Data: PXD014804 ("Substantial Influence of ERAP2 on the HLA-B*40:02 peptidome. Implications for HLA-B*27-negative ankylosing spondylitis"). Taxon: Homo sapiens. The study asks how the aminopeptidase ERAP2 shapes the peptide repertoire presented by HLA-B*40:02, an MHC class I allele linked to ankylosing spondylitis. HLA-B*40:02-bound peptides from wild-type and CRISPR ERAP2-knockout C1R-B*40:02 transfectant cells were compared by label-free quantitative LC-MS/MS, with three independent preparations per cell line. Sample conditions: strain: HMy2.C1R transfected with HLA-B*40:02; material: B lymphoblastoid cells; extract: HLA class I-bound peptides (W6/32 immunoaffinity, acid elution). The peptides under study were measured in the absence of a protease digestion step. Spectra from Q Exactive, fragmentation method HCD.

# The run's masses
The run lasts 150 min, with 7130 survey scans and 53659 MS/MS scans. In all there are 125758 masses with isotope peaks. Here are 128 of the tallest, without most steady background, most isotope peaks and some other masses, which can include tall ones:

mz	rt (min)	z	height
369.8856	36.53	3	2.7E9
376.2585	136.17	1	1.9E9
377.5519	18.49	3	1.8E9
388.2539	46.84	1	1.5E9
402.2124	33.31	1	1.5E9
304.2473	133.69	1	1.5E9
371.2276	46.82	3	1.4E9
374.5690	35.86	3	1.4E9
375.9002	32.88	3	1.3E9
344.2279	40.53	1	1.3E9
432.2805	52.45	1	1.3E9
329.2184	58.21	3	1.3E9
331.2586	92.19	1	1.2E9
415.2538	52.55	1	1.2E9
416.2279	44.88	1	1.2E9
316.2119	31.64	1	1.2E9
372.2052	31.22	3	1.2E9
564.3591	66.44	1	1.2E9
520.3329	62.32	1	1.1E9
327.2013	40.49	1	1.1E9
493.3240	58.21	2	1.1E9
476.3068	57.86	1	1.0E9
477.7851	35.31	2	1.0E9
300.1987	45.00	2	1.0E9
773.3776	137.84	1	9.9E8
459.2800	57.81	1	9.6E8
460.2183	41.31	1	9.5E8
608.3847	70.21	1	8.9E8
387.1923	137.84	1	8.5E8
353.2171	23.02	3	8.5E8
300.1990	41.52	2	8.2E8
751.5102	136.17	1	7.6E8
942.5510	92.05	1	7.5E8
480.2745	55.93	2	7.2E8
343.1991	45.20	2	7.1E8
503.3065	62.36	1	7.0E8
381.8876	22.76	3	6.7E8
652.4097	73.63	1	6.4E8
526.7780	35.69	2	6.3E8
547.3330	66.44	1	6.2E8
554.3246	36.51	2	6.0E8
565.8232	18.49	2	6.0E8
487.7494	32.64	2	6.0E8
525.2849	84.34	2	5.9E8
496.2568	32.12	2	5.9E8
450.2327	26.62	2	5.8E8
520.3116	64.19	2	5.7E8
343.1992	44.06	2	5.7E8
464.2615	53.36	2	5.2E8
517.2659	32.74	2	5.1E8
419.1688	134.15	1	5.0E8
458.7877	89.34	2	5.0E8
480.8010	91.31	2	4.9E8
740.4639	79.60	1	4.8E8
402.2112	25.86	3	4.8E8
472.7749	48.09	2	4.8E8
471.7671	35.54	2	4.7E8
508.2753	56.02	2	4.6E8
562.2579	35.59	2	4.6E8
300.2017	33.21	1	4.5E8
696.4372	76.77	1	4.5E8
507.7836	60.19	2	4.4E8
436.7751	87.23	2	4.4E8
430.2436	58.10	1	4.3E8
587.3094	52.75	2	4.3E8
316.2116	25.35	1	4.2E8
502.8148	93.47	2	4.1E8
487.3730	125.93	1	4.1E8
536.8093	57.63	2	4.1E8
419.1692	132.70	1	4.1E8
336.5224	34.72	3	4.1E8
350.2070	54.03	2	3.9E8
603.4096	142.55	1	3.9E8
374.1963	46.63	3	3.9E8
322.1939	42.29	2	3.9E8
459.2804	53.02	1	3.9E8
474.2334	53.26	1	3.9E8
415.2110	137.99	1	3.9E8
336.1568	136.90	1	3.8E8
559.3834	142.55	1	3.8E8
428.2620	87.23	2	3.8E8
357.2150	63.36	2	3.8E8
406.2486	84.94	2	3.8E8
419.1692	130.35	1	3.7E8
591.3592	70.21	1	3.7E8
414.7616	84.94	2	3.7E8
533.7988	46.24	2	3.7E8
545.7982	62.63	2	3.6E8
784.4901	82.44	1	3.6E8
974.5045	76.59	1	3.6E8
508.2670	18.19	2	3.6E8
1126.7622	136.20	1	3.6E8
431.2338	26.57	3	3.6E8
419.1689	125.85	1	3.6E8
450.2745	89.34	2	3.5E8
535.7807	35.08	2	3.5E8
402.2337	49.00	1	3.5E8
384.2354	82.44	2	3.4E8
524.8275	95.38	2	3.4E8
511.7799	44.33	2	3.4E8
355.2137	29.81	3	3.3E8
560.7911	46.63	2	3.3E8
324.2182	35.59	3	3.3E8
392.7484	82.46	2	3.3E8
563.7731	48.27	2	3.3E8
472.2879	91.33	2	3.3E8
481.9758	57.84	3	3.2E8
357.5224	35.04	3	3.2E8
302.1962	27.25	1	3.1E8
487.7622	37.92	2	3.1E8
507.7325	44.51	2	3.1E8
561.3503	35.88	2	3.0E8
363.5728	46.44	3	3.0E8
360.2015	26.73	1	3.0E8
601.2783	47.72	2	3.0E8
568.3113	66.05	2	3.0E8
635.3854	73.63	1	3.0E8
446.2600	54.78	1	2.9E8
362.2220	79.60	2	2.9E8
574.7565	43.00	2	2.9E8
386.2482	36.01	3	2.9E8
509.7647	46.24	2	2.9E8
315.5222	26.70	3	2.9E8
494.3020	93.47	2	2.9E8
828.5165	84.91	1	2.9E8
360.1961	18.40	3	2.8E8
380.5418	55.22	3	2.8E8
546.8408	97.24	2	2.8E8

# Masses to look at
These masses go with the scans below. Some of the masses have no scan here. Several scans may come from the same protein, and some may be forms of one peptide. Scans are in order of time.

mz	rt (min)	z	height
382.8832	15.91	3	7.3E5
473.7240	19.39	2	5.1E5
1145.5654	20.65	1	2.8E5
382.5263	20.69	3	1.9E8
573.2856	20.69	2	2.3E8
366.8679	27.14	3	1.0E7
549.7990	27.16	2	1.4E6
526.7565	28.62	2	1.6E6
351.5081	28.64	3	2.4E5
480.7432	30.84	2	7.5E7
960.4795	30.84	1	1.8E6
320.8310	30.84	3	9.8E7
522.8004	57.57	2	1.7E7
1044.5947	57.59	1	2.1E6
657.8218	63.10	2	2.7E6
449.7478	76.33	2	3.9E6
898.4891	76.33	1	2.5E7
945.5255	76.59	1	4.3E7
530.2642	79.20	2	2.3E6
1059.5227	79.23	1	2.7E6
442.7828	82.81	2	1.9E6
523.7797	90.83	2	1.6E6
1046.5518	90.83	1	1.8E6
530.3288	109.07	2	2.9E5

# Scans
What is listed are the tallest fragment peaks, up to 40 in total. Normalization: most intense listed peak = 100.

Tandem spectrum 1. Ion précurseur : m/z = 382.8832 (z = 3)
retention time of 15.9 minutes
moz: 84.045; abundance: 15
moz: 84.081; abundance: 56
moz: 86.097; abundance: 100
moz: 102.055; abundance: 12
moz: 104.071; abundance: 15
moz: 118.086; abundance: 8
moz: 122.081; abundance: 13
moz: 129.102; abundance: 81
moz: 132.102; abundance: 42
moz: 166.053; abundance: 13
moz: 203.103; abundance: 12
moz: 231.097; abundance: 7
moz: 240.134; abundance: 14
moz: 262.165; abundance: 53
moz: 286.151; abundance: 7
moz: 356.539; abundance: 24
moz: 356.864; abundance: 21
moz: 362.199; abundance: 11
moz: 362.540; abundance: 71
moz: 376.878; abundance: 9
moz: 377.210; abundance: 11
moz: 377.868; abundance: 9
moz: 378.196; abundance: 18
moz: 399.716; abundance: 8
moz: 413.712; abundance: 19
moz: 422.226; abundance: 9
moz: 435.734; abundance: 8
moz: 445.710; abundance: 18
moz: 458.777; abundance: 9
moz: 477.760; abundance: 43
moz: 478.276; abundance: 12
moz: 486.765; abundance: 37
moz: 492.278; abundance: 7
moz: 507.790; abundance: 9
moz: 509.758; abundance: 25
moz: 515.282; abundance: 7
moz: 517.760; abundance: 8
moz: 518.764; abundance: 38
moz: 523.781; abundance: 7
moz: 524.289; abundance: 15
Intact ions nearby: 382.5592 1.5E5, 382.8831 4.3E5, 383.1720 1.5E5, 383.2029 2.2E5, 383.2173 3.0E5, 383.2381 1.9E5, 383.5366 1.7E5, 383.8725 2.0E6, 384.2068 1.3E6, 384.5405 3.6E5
Assigned peaks: -
Top candidate: no confident match

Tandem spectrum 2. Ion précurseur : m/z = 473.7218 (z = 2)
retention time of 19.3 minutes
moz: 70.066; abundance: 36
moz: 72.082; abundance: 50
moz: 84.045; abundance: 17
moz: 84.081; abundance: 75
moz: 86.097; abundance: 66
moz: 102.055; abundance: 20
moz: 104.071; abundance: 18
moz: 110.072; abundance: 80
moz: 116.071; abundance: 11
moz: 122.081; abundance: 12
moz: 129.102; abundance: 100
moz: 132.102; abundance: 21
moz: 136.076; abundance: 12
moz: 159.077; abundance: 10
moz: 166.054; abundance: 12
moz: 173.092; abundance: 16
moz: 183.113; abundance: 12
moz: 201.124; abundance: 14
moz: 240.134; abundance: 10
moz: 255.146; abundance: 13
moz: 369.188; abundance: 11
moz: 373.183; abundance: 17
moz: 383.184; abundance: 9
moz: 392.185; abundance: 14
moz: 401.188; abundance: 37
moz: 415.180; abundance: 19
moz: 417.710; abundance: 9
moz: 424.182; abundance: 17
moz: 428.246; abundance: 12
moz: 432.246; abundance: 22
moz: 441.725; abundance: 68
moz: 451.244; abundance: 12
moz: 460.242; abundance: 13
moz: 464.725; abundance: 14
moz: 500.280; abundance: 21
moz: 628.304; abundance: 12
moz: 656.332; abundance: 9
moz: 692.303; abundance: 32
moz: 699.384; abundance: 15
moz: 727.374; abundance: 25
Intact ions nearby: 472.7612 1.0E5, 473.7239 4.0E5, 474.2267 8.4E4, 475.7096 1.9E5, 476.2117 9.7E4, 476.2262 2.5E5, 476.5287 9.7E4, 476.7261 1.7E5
Assigned peaks: imm V (72.082), imm H (110.072), b2 (173.092), y2 (255.146), y3 (369.188), b8(2+) (415.180), b7 (692.303)
Top candidate: TAGSNFNHV
Chance of being right: 0.35
Lower-ranked matches: anything else (confidence 0.65)

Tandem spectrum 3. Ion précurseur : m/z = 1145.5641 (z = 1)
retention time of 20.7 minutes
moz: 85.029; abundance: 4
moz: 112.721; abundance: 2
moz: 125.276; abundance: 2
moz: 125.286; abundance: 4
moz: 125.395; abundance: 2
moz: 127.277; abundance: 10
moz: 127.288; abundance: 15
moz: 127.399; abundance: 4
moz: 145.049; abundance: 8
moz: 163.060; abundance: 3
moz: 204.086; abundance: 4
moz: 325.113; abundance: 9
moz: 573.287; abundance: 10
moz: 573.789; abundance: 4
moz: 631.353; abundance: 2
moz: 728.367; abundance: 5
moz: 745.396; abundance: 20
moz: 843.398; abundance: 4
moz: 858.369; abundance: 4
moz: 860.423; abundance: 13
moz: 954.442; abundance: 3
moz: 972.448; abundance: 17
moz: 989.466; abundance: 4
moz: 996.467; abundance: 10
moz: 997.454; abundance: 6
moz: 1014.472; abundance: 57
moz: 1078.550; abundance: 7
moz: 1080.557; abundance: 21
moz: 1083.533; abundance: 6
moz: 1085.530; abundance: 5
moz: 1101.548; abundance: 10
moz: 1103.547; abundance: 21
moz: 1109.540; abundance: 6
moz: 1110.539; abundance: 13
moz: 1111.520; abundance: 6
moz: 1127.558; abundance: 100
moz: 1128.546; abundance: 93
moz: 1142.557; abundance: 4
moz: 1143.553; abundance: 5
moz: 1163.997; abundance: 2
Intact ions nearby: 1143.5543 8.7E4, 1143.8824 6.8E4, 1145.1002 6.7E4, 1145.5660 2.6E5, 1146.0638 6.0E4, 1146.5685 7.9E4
Assigned peaks: y5 (631.353), y6-NH3 (728.367), y6 (745.396), y7-NH3 (843.398), b7 (858.369), y7 (860.423), y8 (989.466), b8-H2O (996.467), b8-NH3 (997.454), b8 (1014.472), parent-H2O (1127.558), parent-NH3 (1128.546)
Top candidate: REDNQTNRL
Chance of being right: 0.99
Source protein: Guanine nucleotide-binding protein G(s) subunit alpha isoforms short (GNAS, P63092)

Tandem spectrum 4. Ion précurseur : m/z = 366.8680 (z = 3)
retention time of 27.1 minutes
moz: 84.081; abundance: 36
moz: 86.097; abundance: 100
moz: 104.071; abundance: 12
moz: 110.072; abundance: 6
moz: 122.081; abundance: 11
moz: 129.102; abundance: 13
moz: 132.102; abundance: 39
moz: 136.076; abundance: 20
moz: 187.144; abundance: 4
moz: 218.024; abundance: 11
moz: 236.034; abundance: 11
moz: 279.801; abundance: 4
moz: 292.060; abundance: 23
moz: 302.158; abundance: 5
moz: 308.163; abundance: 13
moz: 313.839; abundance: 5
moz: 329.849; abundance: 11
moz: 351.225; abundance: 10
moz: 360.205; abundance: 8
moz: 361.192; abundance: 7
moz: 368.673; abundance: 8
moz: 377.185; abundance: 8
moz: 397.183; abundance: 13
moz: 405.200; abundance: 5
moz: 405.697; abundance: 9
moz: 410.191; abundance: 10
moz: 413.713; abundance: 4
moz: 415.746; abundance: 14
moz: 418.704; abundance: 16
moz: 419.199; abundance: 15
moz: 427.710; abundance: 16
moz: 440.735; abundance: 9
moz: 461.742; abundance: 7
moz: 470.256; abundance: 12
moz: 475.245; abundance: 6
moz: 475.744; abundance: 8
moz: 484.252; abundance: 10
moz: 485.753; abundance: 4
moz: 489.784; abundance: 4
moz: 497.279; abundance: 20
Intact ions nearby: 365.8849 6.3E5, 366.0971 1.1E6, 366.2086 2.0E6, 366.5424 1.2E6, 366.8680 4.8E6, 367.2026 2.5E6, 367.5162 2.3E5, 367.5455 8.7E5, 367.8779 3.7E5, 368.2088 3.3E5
Assigned peaks: imm K-NH3 (84.081), imm L/I (86.097), imm H (110.072), y1 (132.102), parent-NH3(3+) (361.192), b6-NH3(2+) (368.673), b6(2+) (377.185), b7-H2O(2+) (418.704), b7-NH3(2+) (419.199), b7(2+) (427.710), b8-H2O(2+) (475.245), b8(2+) (484.252), y8(2+) (485.753)
Top candidate: KESDRHTLL
Chance of being right: 0.95
Source protein: Translocation protein SEC63 homolog (SEC63, Q9UGP8)

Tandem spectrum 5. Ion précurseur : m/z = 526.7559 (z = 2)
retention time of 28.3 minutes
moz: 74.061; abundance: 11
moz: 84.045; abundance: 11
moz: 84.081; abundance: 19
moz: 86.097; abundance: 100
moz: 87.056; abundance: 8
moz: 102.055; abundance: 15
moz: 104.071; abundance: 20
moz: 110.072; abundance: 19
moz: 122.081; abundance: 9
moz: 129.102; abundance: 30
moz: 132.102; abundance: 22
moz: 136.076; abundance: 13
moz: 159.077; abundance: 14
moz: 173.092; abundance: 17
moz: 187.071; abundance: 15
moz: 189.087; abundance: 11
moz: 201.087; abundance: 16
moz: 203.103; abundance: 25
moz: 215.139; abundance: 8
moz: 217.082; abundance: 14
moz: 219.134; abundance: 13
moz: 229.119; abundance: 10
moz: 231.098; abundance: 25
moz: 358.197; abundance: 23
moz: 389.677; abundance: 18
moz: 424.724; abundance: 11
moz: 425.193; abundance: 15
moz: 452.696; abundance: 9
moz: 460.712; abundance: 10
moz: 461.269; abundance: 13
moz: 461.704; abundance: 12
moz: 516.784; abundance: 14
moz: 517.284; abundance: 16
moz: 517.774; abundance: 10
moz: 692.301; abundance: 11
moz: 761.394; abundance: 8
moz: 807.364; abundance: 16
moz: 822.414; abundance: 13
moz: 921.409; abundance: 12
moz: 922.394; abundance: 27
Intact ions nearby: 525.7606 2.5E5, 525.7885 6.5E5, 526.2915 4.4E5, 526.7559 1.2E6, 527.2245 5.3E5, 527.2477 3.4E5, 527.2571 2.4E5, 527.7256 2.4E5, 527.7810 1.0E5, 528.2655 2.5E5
Assigned peaks: a1 (74.061), imm E-H2O (84.045), imm L/I (86.097), imm N (87.056), imm E (102.055), y1 (132.102), a2 (203.103), y2-NH3 (229.119), b2 (231.098), b8-NH3(2+) (452.696), b7 (807.364), y7 (822.414), b8 (921.409)
Top candidate: TETRATM(ox)NL
Chance of being right: 0.90
Source protein: Guanine nucleotide-exchange factor SEC12 (PREB, Q9HCU5)

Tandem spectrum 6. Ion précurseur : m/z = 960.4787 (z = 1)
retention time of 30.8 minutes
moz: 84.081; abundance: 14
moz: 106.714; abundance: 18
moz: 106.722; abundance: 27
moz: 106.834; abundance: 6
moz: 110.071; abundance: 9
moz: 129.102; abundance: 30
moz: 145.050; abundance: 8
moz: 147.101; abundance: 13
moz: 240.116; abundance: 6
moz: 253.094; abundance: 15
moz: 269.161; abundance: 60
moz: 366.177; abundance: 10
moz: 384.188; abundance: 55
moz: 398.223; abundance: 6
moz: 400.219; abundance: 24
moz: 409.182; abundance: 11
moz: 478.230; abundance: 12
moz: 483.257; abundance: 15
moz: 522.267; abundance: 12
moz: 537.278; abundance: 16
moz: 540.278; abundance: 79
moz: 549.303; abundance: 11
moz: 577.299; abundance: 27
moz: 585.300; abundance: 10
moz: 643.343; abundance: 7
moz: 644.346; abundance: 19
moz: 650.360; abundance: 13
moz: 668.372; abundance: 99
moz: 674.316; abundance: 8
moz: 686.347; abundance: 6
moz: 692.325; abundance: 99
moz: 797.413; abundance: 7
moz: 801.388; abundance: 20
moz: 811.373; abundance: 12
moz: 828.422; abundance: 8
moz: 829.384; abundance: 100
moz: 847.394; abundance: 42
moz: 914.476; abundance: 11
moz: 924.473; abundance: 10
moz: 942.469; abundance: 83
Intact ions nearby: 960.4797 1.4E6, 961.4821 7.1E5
Assigned peaks: imm K-NH3 (84.081), imm H (110.071), int. DH (253.094), y2 (269.161), y3-H2O (366.177), y3 (384.188), int. KGVD (400.219), int. GVDH (409.182), b4 (478.230), y4 (483.257), y5-H2O (522.267), y5 (540.278), a5 (549.303), b5 (577.299), y6-H2O (650.360), y6 (668.372), b6-H2O (674.316), b6 (692.325), y7 (797.413), a7 (801.388), b7-H2O (811.373), b7 (829.384), parent-H2O (942.469)
Top candidate: YEKGVDHL
Chance of being right: 0.99
Source protein: Mitochondrial import receptor subunit TOM20 homolog (TOMM20, Q15388)

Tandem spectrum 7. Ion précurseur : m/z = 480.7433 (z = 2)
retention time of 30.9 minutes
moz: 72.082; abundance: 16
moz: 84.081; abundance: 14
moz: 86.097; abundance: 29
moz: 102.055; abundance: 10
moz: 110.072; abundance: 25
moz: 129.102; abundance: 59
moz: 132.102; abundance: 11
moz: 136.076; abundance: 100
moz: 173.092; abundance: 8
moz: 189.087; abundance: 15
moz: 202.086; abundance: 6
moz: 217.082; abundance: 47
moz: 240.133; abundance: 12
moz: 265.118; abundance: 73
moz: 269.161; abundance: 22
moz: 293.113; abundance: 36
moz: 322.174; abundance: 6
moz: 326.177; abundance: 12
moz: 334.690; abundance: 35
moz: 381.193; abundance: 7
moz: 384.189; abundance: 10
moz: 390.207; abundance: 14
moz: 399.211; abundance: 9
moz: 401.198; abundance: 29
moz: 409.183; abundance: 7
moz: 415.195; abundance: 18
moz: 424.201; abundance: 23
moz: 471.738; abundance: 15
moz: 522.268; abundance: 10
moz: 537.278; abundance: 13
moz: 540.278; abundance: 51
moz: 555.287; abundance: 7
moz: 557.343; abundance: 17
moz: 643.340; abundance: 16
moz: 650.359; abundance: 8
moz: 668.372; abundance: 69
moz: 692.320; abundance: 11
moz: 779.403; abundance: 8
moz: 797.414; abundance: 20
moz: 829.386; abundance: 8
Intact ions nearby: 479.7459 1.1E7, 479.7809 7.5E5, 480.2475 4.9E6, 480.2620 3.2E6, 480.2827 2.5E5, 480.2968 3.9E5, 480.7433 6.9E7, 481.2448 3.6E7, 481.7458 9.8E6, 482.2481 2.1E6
The same neutral mass as scan 6, in a different charge state and at about the same time. Shared peaks include that scan's b6, b7, y2, y3, y5, y6 and y7.
Assigned peaks: imm V (72.082), imm K-NH3 (84.081), imm L/I (86.097), imm E (102.055), imm H (110.072), y1 (132.102), imm Y (136.076), a2 (265.118), y2 (269.161), b2 (293.113), y6-NH3(2+) (326.177), y6(2+) (334.690), y3 (384.189), y7-H2O(2+) (390.207), y7(2+) (399.211), int. GVDH (409.183), b7(2+) (415.195), parent-H2O(2+) (471.738), y5-H2O (522.268), y5 (540.278), y6-H2O (650.359), y6 (668.372), b6 (692.320), y7-H2O (779.403), y7 (797.414), b7 (829.386)
Top candidate: YEKGVDHL
Chance of being right: 0.99
Source protein: Mitochondrial import receptor subunit TOM20 homolog (TOMM20, Q15388)

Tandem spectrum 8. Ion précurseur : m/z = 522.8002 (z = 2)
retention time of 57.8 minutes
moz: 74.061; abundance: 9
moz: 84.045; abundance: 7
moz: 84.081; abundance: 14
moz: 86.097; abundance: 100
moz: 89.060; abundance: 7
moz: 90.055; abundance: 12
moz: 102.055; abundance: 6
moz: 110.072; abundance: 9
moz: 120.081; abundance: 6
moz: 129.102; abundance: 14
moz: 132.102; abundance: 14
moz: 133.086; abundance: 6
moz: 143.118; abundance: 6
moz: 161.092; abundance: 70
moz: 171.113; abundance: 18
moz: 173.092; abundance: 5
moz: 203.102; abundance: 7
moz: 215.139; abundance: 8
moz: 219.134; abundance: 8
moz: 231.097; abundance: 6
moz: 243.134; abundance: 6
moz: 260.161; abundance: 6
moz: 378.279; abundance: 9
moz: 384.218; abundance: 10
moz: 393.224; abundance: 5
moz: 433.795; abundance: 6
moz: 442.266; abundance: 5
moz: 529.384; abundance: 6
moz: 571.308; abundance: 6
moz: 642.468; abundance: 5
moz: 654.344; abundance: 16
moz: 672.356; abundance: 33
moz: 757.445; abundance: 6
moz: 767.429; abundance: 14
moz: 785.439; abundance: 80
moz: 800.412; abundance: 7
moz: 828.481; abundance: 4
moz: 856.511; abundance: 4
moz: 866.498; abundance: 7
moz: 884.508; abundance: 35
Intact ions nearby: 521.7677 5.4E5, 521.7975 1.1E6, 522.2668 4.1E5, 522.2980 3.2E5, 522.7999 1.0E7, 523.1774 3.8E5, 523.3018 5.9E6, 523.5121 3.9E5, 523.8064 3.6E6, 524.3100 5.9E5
Assigned peaks: imm T (74.061), imm E-H2O (84.045), imm K-NH3 (84.081), imm L/I (86.097), y1 (90.055), imm E (102.055), int. VA-CO (143.118), y2 (161.092), int. VA (171.113), int. ET-CO (203.102), int. TI (215.139), int. ET (231.097), int. IE (243.134), y3 (260.161), b7-H2O(2+) (384.218), b7(2+) (393.224), b4 (442.266), b5 (571.308), b6-H2O (654.344), b6 (672.356), a7 (757.445), b7-H2O (767.429), b7 (785.439), a8 (856.511), b8-H2O (866.498), b8 (884.508)
Top candidate: KEAIETIVAA
Chance of being right: 0.99
Source protein: Guanine nucleotide-binding protein G(s) subunit alpha isoforms short (GNAS, P63092)

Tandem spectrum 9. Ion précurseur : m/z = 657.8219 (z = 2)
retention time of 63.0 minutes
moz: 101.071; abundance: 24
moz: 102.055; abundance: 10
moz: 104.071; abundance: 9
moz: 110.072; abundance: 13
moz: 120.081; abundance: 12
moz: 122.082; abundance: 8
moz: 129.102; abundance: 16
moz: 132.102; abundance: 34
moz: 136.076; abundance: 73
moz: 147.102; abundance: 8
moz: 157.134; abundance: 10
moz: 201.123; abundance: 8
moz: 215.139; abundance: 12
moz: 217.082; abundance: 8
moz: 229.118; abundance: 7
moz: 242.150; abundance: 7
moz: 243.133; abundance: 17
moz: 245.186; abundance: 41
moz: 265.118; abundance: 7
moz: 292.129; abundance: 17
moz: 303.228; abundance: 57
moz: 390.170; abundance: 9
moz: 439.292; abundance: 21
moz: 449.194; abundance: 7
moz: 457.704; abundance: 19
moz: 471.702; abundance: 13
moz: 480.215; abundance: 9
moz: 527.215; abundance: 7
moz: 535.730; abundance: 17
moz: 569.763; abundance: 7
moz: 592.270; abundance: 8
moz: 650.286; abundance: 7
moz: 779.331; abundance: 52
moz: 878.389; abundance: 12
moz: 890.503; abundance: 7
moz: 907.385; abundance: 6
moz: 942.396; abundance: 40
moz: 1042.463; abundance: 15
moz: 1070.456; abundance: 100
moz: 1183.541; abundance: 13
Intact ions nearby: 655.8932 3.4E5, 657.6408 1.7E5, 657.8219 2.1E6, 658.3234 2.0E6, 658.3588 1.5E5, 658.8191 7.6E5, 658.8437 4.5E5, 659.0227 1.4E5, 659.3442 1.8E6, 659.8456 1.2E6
Assigned peaks: imm Q (101.071), imm E (102.055), y1 (132.102), imm Y (136.076), int. QL (242.150), y2 (245.186), a2 (265.118), int. YQ (292.129), b6(2+) (390.170), b7(2+) (471.702), b8-NH3(2+) (527.215), b8(2+) (535.730), b9(2+) (592.270), b5 (650.286), b6 (779.331), b7 (942.396), a8 (1042.463), b8 (1070.456), b9 (1183.541)
Top candidate: YERSNEYQLI
Chance of being right: 0.90
Source protein: Guanine nucleotide-binding protein G(s) subunit alpha isoforms short (GNAS, P63092)

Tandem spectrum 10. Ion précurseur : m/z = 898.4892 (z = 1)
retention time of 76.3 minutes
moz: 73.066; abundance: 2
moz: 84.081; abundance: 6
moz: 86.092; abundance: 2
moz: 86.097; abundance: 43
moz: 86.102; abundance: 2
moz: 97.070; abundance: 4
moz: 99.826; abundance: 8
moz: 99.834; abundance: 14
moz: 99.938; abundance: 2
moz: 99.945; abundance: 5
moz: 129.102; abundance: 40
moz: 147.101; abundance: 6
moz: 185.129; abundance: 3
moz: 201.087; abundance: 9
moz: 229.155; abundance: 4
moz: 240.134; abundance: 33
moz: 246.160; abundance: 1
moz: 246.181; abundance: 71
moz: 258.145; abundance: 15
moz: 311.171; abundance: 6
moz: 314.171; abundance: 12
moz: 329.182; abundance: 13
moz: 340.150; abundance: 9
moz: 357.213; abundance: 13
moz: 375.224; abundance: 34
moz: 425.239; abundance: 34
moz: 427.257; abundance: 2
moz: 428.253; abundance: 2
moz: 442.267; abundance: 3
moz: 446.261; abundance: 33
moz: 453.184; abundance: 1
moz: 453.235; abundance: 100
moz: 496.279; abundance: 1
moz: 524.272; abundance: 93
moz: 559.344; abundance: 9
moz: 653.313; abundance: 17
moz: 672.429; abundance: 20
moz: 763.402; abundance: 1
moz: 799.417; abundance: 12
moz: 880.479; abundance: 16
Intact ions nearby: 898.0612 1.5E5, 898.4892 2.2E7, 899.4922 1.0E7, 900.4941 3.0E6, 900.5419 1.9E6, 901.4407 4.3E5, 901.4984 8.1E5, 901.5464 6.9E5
Assigned peaks: imm K-NH3 (84.081), imm L/I (86.097), int. LA (185.129), int. AE (201.087), int. EK-H2O (240.134), y2 (246.181), int. EK (258.145), int. AEK-H2O (311.171), int. LAE (314.171), int. AEK (329.182), b3 (340.150), y3-H2O (357.213), y3 (375.224), a4 (425.239), int. LLAE (427.257), y4-H2O (428.253), int. LAEK (442.267), y4 (446.261), b4 (453.235), a5 (496.279), b5 (524.272), y5 (559.344), b6 (653.313), y6 (672.429), b7-H2O (763.402), parent-H2O (880.479)
Top candidate: (pyro)-QDLLAEKV
Chance of being right: 0.99
Source protein: Guanine nucleotide-binding protein G(s) subunit alpha isoforms short (GNAS, P63092)

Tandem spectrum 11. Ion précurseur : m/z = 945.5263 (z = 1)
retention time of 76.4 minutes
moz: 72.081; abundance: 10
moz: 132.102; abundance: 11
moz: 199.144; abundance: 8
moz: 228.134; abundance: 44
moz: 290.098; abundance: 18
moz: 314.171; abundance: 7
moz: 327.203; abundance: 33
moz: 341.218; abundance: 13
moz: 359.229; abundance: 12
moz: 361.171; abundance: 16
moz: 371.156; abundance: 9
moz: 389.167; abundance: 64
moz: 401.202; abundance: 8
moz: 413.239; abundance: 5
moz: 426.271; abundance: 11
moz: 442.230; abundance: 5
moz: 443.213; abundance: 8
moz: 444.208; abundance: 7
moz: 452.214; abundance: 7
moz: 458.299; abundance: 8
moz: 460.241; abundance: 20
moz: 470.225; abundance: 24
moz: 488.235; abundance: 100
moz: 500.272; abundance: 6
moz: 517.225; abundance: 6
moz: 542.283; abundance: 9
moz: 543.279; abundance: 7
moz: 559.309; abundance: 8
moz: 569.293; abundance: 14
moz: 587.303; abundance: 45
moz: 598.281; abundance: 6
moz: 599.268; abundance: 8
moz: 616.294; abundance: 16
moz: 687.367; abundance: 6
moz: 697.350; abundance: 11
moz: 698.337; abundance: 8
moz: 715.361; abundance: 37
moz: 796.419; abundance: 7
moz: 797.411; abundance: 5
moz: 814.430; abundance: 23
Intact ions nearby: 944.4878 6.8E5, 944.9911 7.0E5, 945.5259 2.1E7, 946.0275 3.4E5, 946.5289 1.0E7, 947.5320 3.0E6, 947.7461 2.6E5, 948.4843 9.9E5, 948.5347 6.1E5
Assigned peaks: imm V (72.081), y1 (132.102), int. VV (199.144), int. VQ (228.134), b3 (290.098), int. DVV (314.171), int. VVQ (327.203), y3-H2O (341.218), y3 (359.229), a4 (361.171), b4-H2O (371.156), b4 (389.167), int. SDVV (401.202), int. DVVV (413.239), int. VVVQ (426.271), y4 (458.299), a5 (460.241), b5-H2O (470.225), b5 (488.235), a6 (559.309), b6-H2O (569.293), b6 (587.303), a7 (687.367), b7-H2O (697.350), b7-NH3 (698.337), b7 (715.361), b8-H2O (796.419), b8-NH3 (797.411), b8 (814.430)
Top candidate: SSDVVVQVL
Chance of being right: 0.98
Source protein: Nucleolar GTP-binding protein 2 (GNL2, Q13823)

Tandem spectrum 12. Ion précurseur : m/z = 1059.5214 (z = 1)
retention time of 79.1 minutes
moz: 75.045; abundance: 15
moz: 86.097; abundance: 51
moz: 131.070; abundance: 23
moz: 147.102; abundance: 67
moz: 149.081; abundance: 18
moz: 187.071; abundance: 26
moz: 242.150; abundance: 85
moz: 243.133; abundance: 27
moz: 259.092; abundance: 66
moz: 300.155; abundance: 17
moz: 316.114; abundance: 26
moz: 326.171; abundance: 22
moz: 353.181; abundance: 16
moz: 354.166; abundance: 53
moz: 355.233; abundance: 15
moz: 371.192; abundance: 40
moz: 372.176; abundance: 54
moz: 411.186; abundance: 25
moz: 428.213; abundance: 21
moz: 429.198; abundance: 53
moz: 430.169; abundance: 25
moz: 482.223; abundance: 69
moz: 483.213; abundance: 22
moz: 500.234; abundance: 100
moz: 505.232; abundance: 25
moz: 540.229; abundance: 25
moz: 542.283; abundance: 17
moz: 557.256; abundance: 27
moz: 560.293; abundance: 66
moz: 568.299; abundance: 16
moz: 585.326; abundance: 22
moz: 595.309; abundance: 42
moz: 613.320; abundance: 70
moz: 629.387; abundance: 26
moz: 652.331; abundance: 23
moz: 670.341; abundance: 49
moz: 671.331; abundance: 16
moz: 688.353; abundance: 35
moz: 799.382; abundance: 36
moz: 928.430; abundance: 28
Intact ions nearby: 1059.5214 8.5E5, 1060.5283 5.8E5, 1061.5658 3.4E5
Assigned peaks: imm L/I (86.097), int. GE (187.071), int. IQ (242.150), y2-H2O (243.133), b2 (259.092), int. LGE (300.155), int. GEE (316.114), int. EIQ-H2O (353.181), int. IQL (355.233), int. EIQ (371.192), b3 (372.176), int. QLGE (428.213), y4-H2O (429.198), b4-H2O (482.223), b4-NH3 (483.213), b4 (500.234), y5-H2O (542.283), y5 (560.293), a5 (585.326), b5-H2O (595.309), b5 (613.320), b6-H2O (652.331), b6 (670.341), y6-NH3 (671.331), y6 (688.353), b7 (799.382), b8 (928.430)
Top candidate: EEIQLGEEL
Chance of being right: 0.99
Source protein: Mitochondrial import receptor subunit TOM20 homolog (TOMM20, Q15388)

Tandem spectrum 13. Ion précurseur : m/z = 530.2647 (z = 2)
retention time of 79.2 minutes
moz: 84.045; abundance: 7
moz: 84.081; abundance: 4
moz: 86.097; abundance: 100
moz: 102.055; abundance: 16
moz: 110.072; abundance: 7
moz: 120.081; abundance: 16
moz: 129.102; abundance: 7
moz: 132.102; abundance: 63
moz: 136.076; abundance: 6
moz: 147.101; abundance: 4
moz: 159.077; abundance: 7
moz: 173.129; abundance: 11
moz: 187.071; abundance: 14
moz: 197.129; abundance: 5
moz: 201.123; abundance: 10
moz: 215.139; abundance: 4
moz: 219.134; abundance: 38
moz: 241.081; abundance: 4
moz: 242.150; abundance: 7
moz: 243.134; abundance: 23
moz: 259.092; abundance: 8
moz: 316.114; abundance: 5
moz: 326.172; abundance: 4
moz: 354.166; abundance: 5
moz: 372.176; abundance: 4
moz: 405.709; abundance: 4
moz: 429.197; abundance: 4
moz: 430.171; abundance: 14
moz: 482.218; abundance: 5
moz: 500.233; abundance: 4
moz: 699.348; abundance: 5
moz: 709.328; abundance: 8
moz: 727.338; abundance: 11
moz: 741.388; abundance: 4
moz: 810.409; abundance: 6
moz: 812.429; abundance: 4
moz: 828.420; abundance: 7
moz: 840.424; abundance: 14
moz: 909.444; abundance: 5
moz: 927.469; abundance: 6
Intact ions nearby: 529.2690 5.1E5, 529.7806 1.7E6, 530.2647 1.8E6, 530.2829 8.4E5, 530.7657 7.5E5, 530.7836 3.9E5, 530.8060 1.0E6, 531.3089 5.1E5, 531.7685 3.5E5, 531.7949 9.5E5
Same neutral mass as scan 12, in a different charge state and at about the same time. Recurring here: that scan's b2, b3 and b4.
Assigned peaks: imm E-H2O (84.045), imm L/I (86.097), a1 (102.055), y1 (132.102), int. GE-CO (159.077), int. GE (187.071), b2-H2O (241.081), int. IQ (242.150), y2-H2O (243.134), b2 (259.092), int. GEE (316.114), b3-H2O (354.166), b3 (372.176), y4-H2O (429.197), b4-H2O (482.218), b4 (500.233)
Top candidate: EEIQLGEEL
Chance of being right: 0.98
Source protein: Mitochondrial import receptor subunit TOM20 homolog (TOMM20, Q15388)

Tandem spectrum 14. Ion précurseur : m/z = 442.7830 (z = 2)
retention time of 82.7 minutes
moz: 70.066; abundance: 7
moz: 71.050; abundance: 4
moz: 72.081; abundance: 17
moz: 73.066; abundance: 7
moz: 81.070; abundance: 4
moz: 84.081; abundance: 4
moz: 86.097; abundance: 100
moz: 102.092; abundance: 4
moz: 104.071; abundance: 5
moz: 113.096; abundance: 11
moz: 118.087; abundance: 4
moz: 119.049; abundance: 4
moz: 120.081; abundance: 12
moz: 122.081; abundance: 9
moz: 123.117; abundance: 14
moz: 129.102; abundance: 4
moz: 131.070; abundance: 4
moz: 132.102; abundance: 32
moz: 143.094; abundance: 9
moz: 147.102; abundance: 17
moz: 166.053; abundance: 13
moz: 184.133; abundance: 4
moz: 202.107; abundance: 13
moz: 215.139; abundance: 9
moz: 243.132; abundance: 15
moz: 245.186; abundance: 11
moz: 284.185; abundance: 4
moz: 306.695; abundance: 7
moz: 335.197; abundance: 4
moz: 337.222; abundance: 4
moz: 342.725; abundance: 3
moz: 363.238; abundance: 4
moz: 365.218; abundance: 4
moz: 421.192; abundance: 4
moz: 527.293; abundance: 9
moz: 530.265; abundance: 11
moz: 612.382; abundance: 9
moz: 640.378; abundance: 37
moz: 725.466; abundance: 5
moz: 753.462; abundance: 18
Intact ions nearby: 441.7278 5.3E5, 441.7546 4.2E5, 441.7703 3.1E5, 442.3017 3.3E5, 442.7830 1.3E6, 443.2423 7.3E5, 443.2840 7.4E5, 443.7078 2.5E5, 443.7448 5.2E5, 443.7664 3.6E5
Assigned peaks: imm L/I (86.097), y1 (132.102), y2 (245.186), b5 (527.293), a6 (612.382), b6 (640.378), a7 (725.466), b7 (753.462)
Top candidate: GERLAILL
Chance of being right: 0.90
Source protein: AFG2-interacting ribosome maturation factor (AIRIM, Q9NX04)

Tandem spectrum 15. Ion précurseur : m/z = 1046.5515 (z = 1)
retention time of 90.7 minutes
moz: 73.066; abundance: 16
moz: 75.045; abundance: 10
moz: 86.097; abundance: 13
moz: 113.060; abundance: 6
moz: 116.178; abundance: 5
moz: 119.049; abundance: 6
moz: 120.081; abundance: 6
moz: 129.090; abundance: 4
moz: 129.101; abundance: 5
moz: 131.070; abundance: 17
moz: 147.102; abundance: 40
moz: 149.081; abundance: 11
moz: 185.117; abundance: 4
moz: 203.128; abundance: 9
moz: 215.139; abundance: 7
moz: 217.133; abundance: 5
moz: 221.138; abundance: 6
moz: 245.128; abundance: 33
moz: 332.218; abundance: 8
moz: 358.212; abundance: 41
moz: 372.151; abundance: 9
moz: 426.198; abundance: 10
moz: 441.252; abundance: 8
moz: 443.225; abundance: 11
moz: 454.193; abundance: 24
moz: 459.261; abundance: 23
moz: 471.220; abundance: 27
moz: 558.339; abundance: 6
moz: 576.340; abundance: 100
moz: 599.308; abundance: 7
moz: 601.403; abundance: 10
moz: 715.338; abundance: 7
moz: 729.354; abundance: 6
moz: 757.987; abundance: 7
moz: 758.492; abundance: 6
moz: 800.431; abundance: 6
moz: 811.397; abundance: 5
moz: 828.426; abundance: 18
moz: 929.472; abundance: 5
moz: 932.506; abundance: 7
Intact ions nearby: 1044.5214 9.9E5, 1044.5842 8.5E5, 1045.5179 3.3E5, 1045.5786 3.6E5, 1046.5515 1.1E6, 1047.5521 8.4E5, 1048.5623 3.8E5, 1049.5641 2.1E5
Assigned peaks: imm L/I (86.097), imm F (120.081), int. IT (215.139), int. PF-CO (217.133), int. PF (245.128), y3 (332.218), int. PFI (358.212), b4 (372.151), a5 (443.225), b5-NH3 (454.193), int. PFIT (459.261), b5 (471.220), y5 (576.340), b7 (715.338), a8 (800.431), b8-NH3 (811.397), b8 (828.426), b9 (929.472)
Top candidate: GEANVPFITV
Chance of being right: 0.99
Source protein: Mitochondrial inner membrane m-AAA protease component AFG3L2 (AFG3L2, Q9Y4W6)

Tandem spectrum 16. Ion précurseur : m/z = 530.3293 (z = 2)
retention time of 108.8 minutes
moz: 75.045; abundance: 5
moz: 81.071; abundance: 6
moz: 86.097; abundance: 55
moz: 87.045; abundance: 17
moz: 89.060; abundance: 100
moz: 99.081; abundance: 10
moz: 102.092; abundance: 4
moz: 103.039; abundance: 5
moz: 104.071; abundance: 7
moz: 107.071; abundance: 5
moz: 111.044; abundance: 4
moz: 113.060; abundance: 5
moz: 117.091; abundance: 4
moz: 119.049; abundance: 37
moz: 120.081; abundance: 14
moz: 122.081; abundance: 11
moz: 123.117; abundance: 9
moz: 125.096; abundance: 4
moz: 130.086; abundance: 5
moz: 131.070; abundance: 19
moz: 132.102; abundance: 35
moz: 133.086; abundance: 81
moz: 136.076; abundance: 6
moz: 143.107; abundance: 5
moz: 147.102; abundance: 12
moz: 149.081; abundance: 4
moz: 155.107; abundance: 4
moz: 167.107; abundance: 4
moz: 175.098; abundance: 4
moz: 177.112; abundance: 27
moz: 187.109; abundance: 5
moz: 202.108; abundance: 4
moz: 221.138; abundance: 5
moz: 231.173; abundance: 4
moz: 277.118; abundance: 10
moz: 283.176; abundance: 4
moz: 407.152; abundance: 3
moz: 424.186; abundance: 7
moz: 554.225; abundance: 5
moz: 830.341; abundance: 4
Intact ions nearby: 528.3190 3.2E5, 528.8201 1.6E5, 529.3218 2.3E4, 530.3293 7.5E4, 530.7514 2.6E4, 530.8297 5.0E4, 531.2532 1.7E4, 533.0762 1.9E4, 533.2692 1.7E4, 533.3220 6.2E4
Assigned peaks: -
Top candidate: not identified

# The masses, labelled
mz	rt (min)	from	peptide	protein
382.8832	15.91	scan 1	unlabelled	-
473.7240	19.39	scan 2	TAGSNFNHV (only a guess)	-
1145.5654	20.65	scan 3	REDNQTNRL	GNAS
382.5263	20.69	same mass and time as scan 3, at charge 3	REDNQTNRL	GNAS
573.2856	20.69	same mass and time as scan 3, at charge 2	REDNQTNRL	GNAS
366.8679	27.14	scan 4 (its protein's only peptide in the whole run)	KESDRHTLL	SEC63 (rests on one peptide)
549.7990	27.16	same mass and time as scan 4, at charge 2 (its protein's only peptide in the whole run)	KESDRHTLL	SEC63 (rests on one peptide)
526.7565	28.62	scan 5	TETRATM(ox)NL	PREB
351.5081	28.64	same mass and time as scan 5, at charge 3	TETRATM(ox)NL	PREB
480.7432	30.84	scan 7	YEKGVDHL	TOMM20
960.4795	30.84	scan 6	YEKGVDHL	TOMM20
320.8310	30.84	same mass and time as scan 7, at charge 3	YEKGVDHL	TOMM20
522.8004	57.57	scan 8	KEAIETIVAA	GNAS
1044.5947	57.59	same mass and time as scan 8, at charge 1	KEAIETIVAA	GNAS
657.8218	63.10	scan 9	YERSNEYQLI	GNAS
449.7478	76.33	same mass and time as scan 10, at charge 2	(pyro)-QDLLAEKV	GNAS
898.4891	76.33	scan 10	(pyro)-QDLLAEKV	GNAS
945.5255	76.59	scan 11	SSDVVVQVL	GNL2
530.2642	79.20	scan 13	EEIQLGEEL	TOMM20
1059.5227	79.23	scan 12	EEIQLGEEL	TOMM20
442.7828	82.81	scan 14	GERLAILL	AIRIM
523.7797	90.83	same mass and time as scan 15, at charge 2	GEANVPFITV	AFG3L2
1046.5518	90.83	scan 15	GEANVPFITV	AFG3L2
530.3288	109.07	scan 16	unlabelled	-

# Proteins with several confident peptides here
- Scans 3, 8, 9 and 10: 4 peptides of Guanine nucleotide-binding protein G(s) subunit alpha isoforms short (GNAS, P63092). These scans cover residues 100-109, 163-172, 258-266 and 294-301 of its 394 residues.
- Scans 6, 7, 12 and 13: 2 peptides of Mitochondrial import receptor subunit TOM20 homolog (TOMM20, Q15388). These scans cover residues 72-80 and 86-93 of its 145 residues.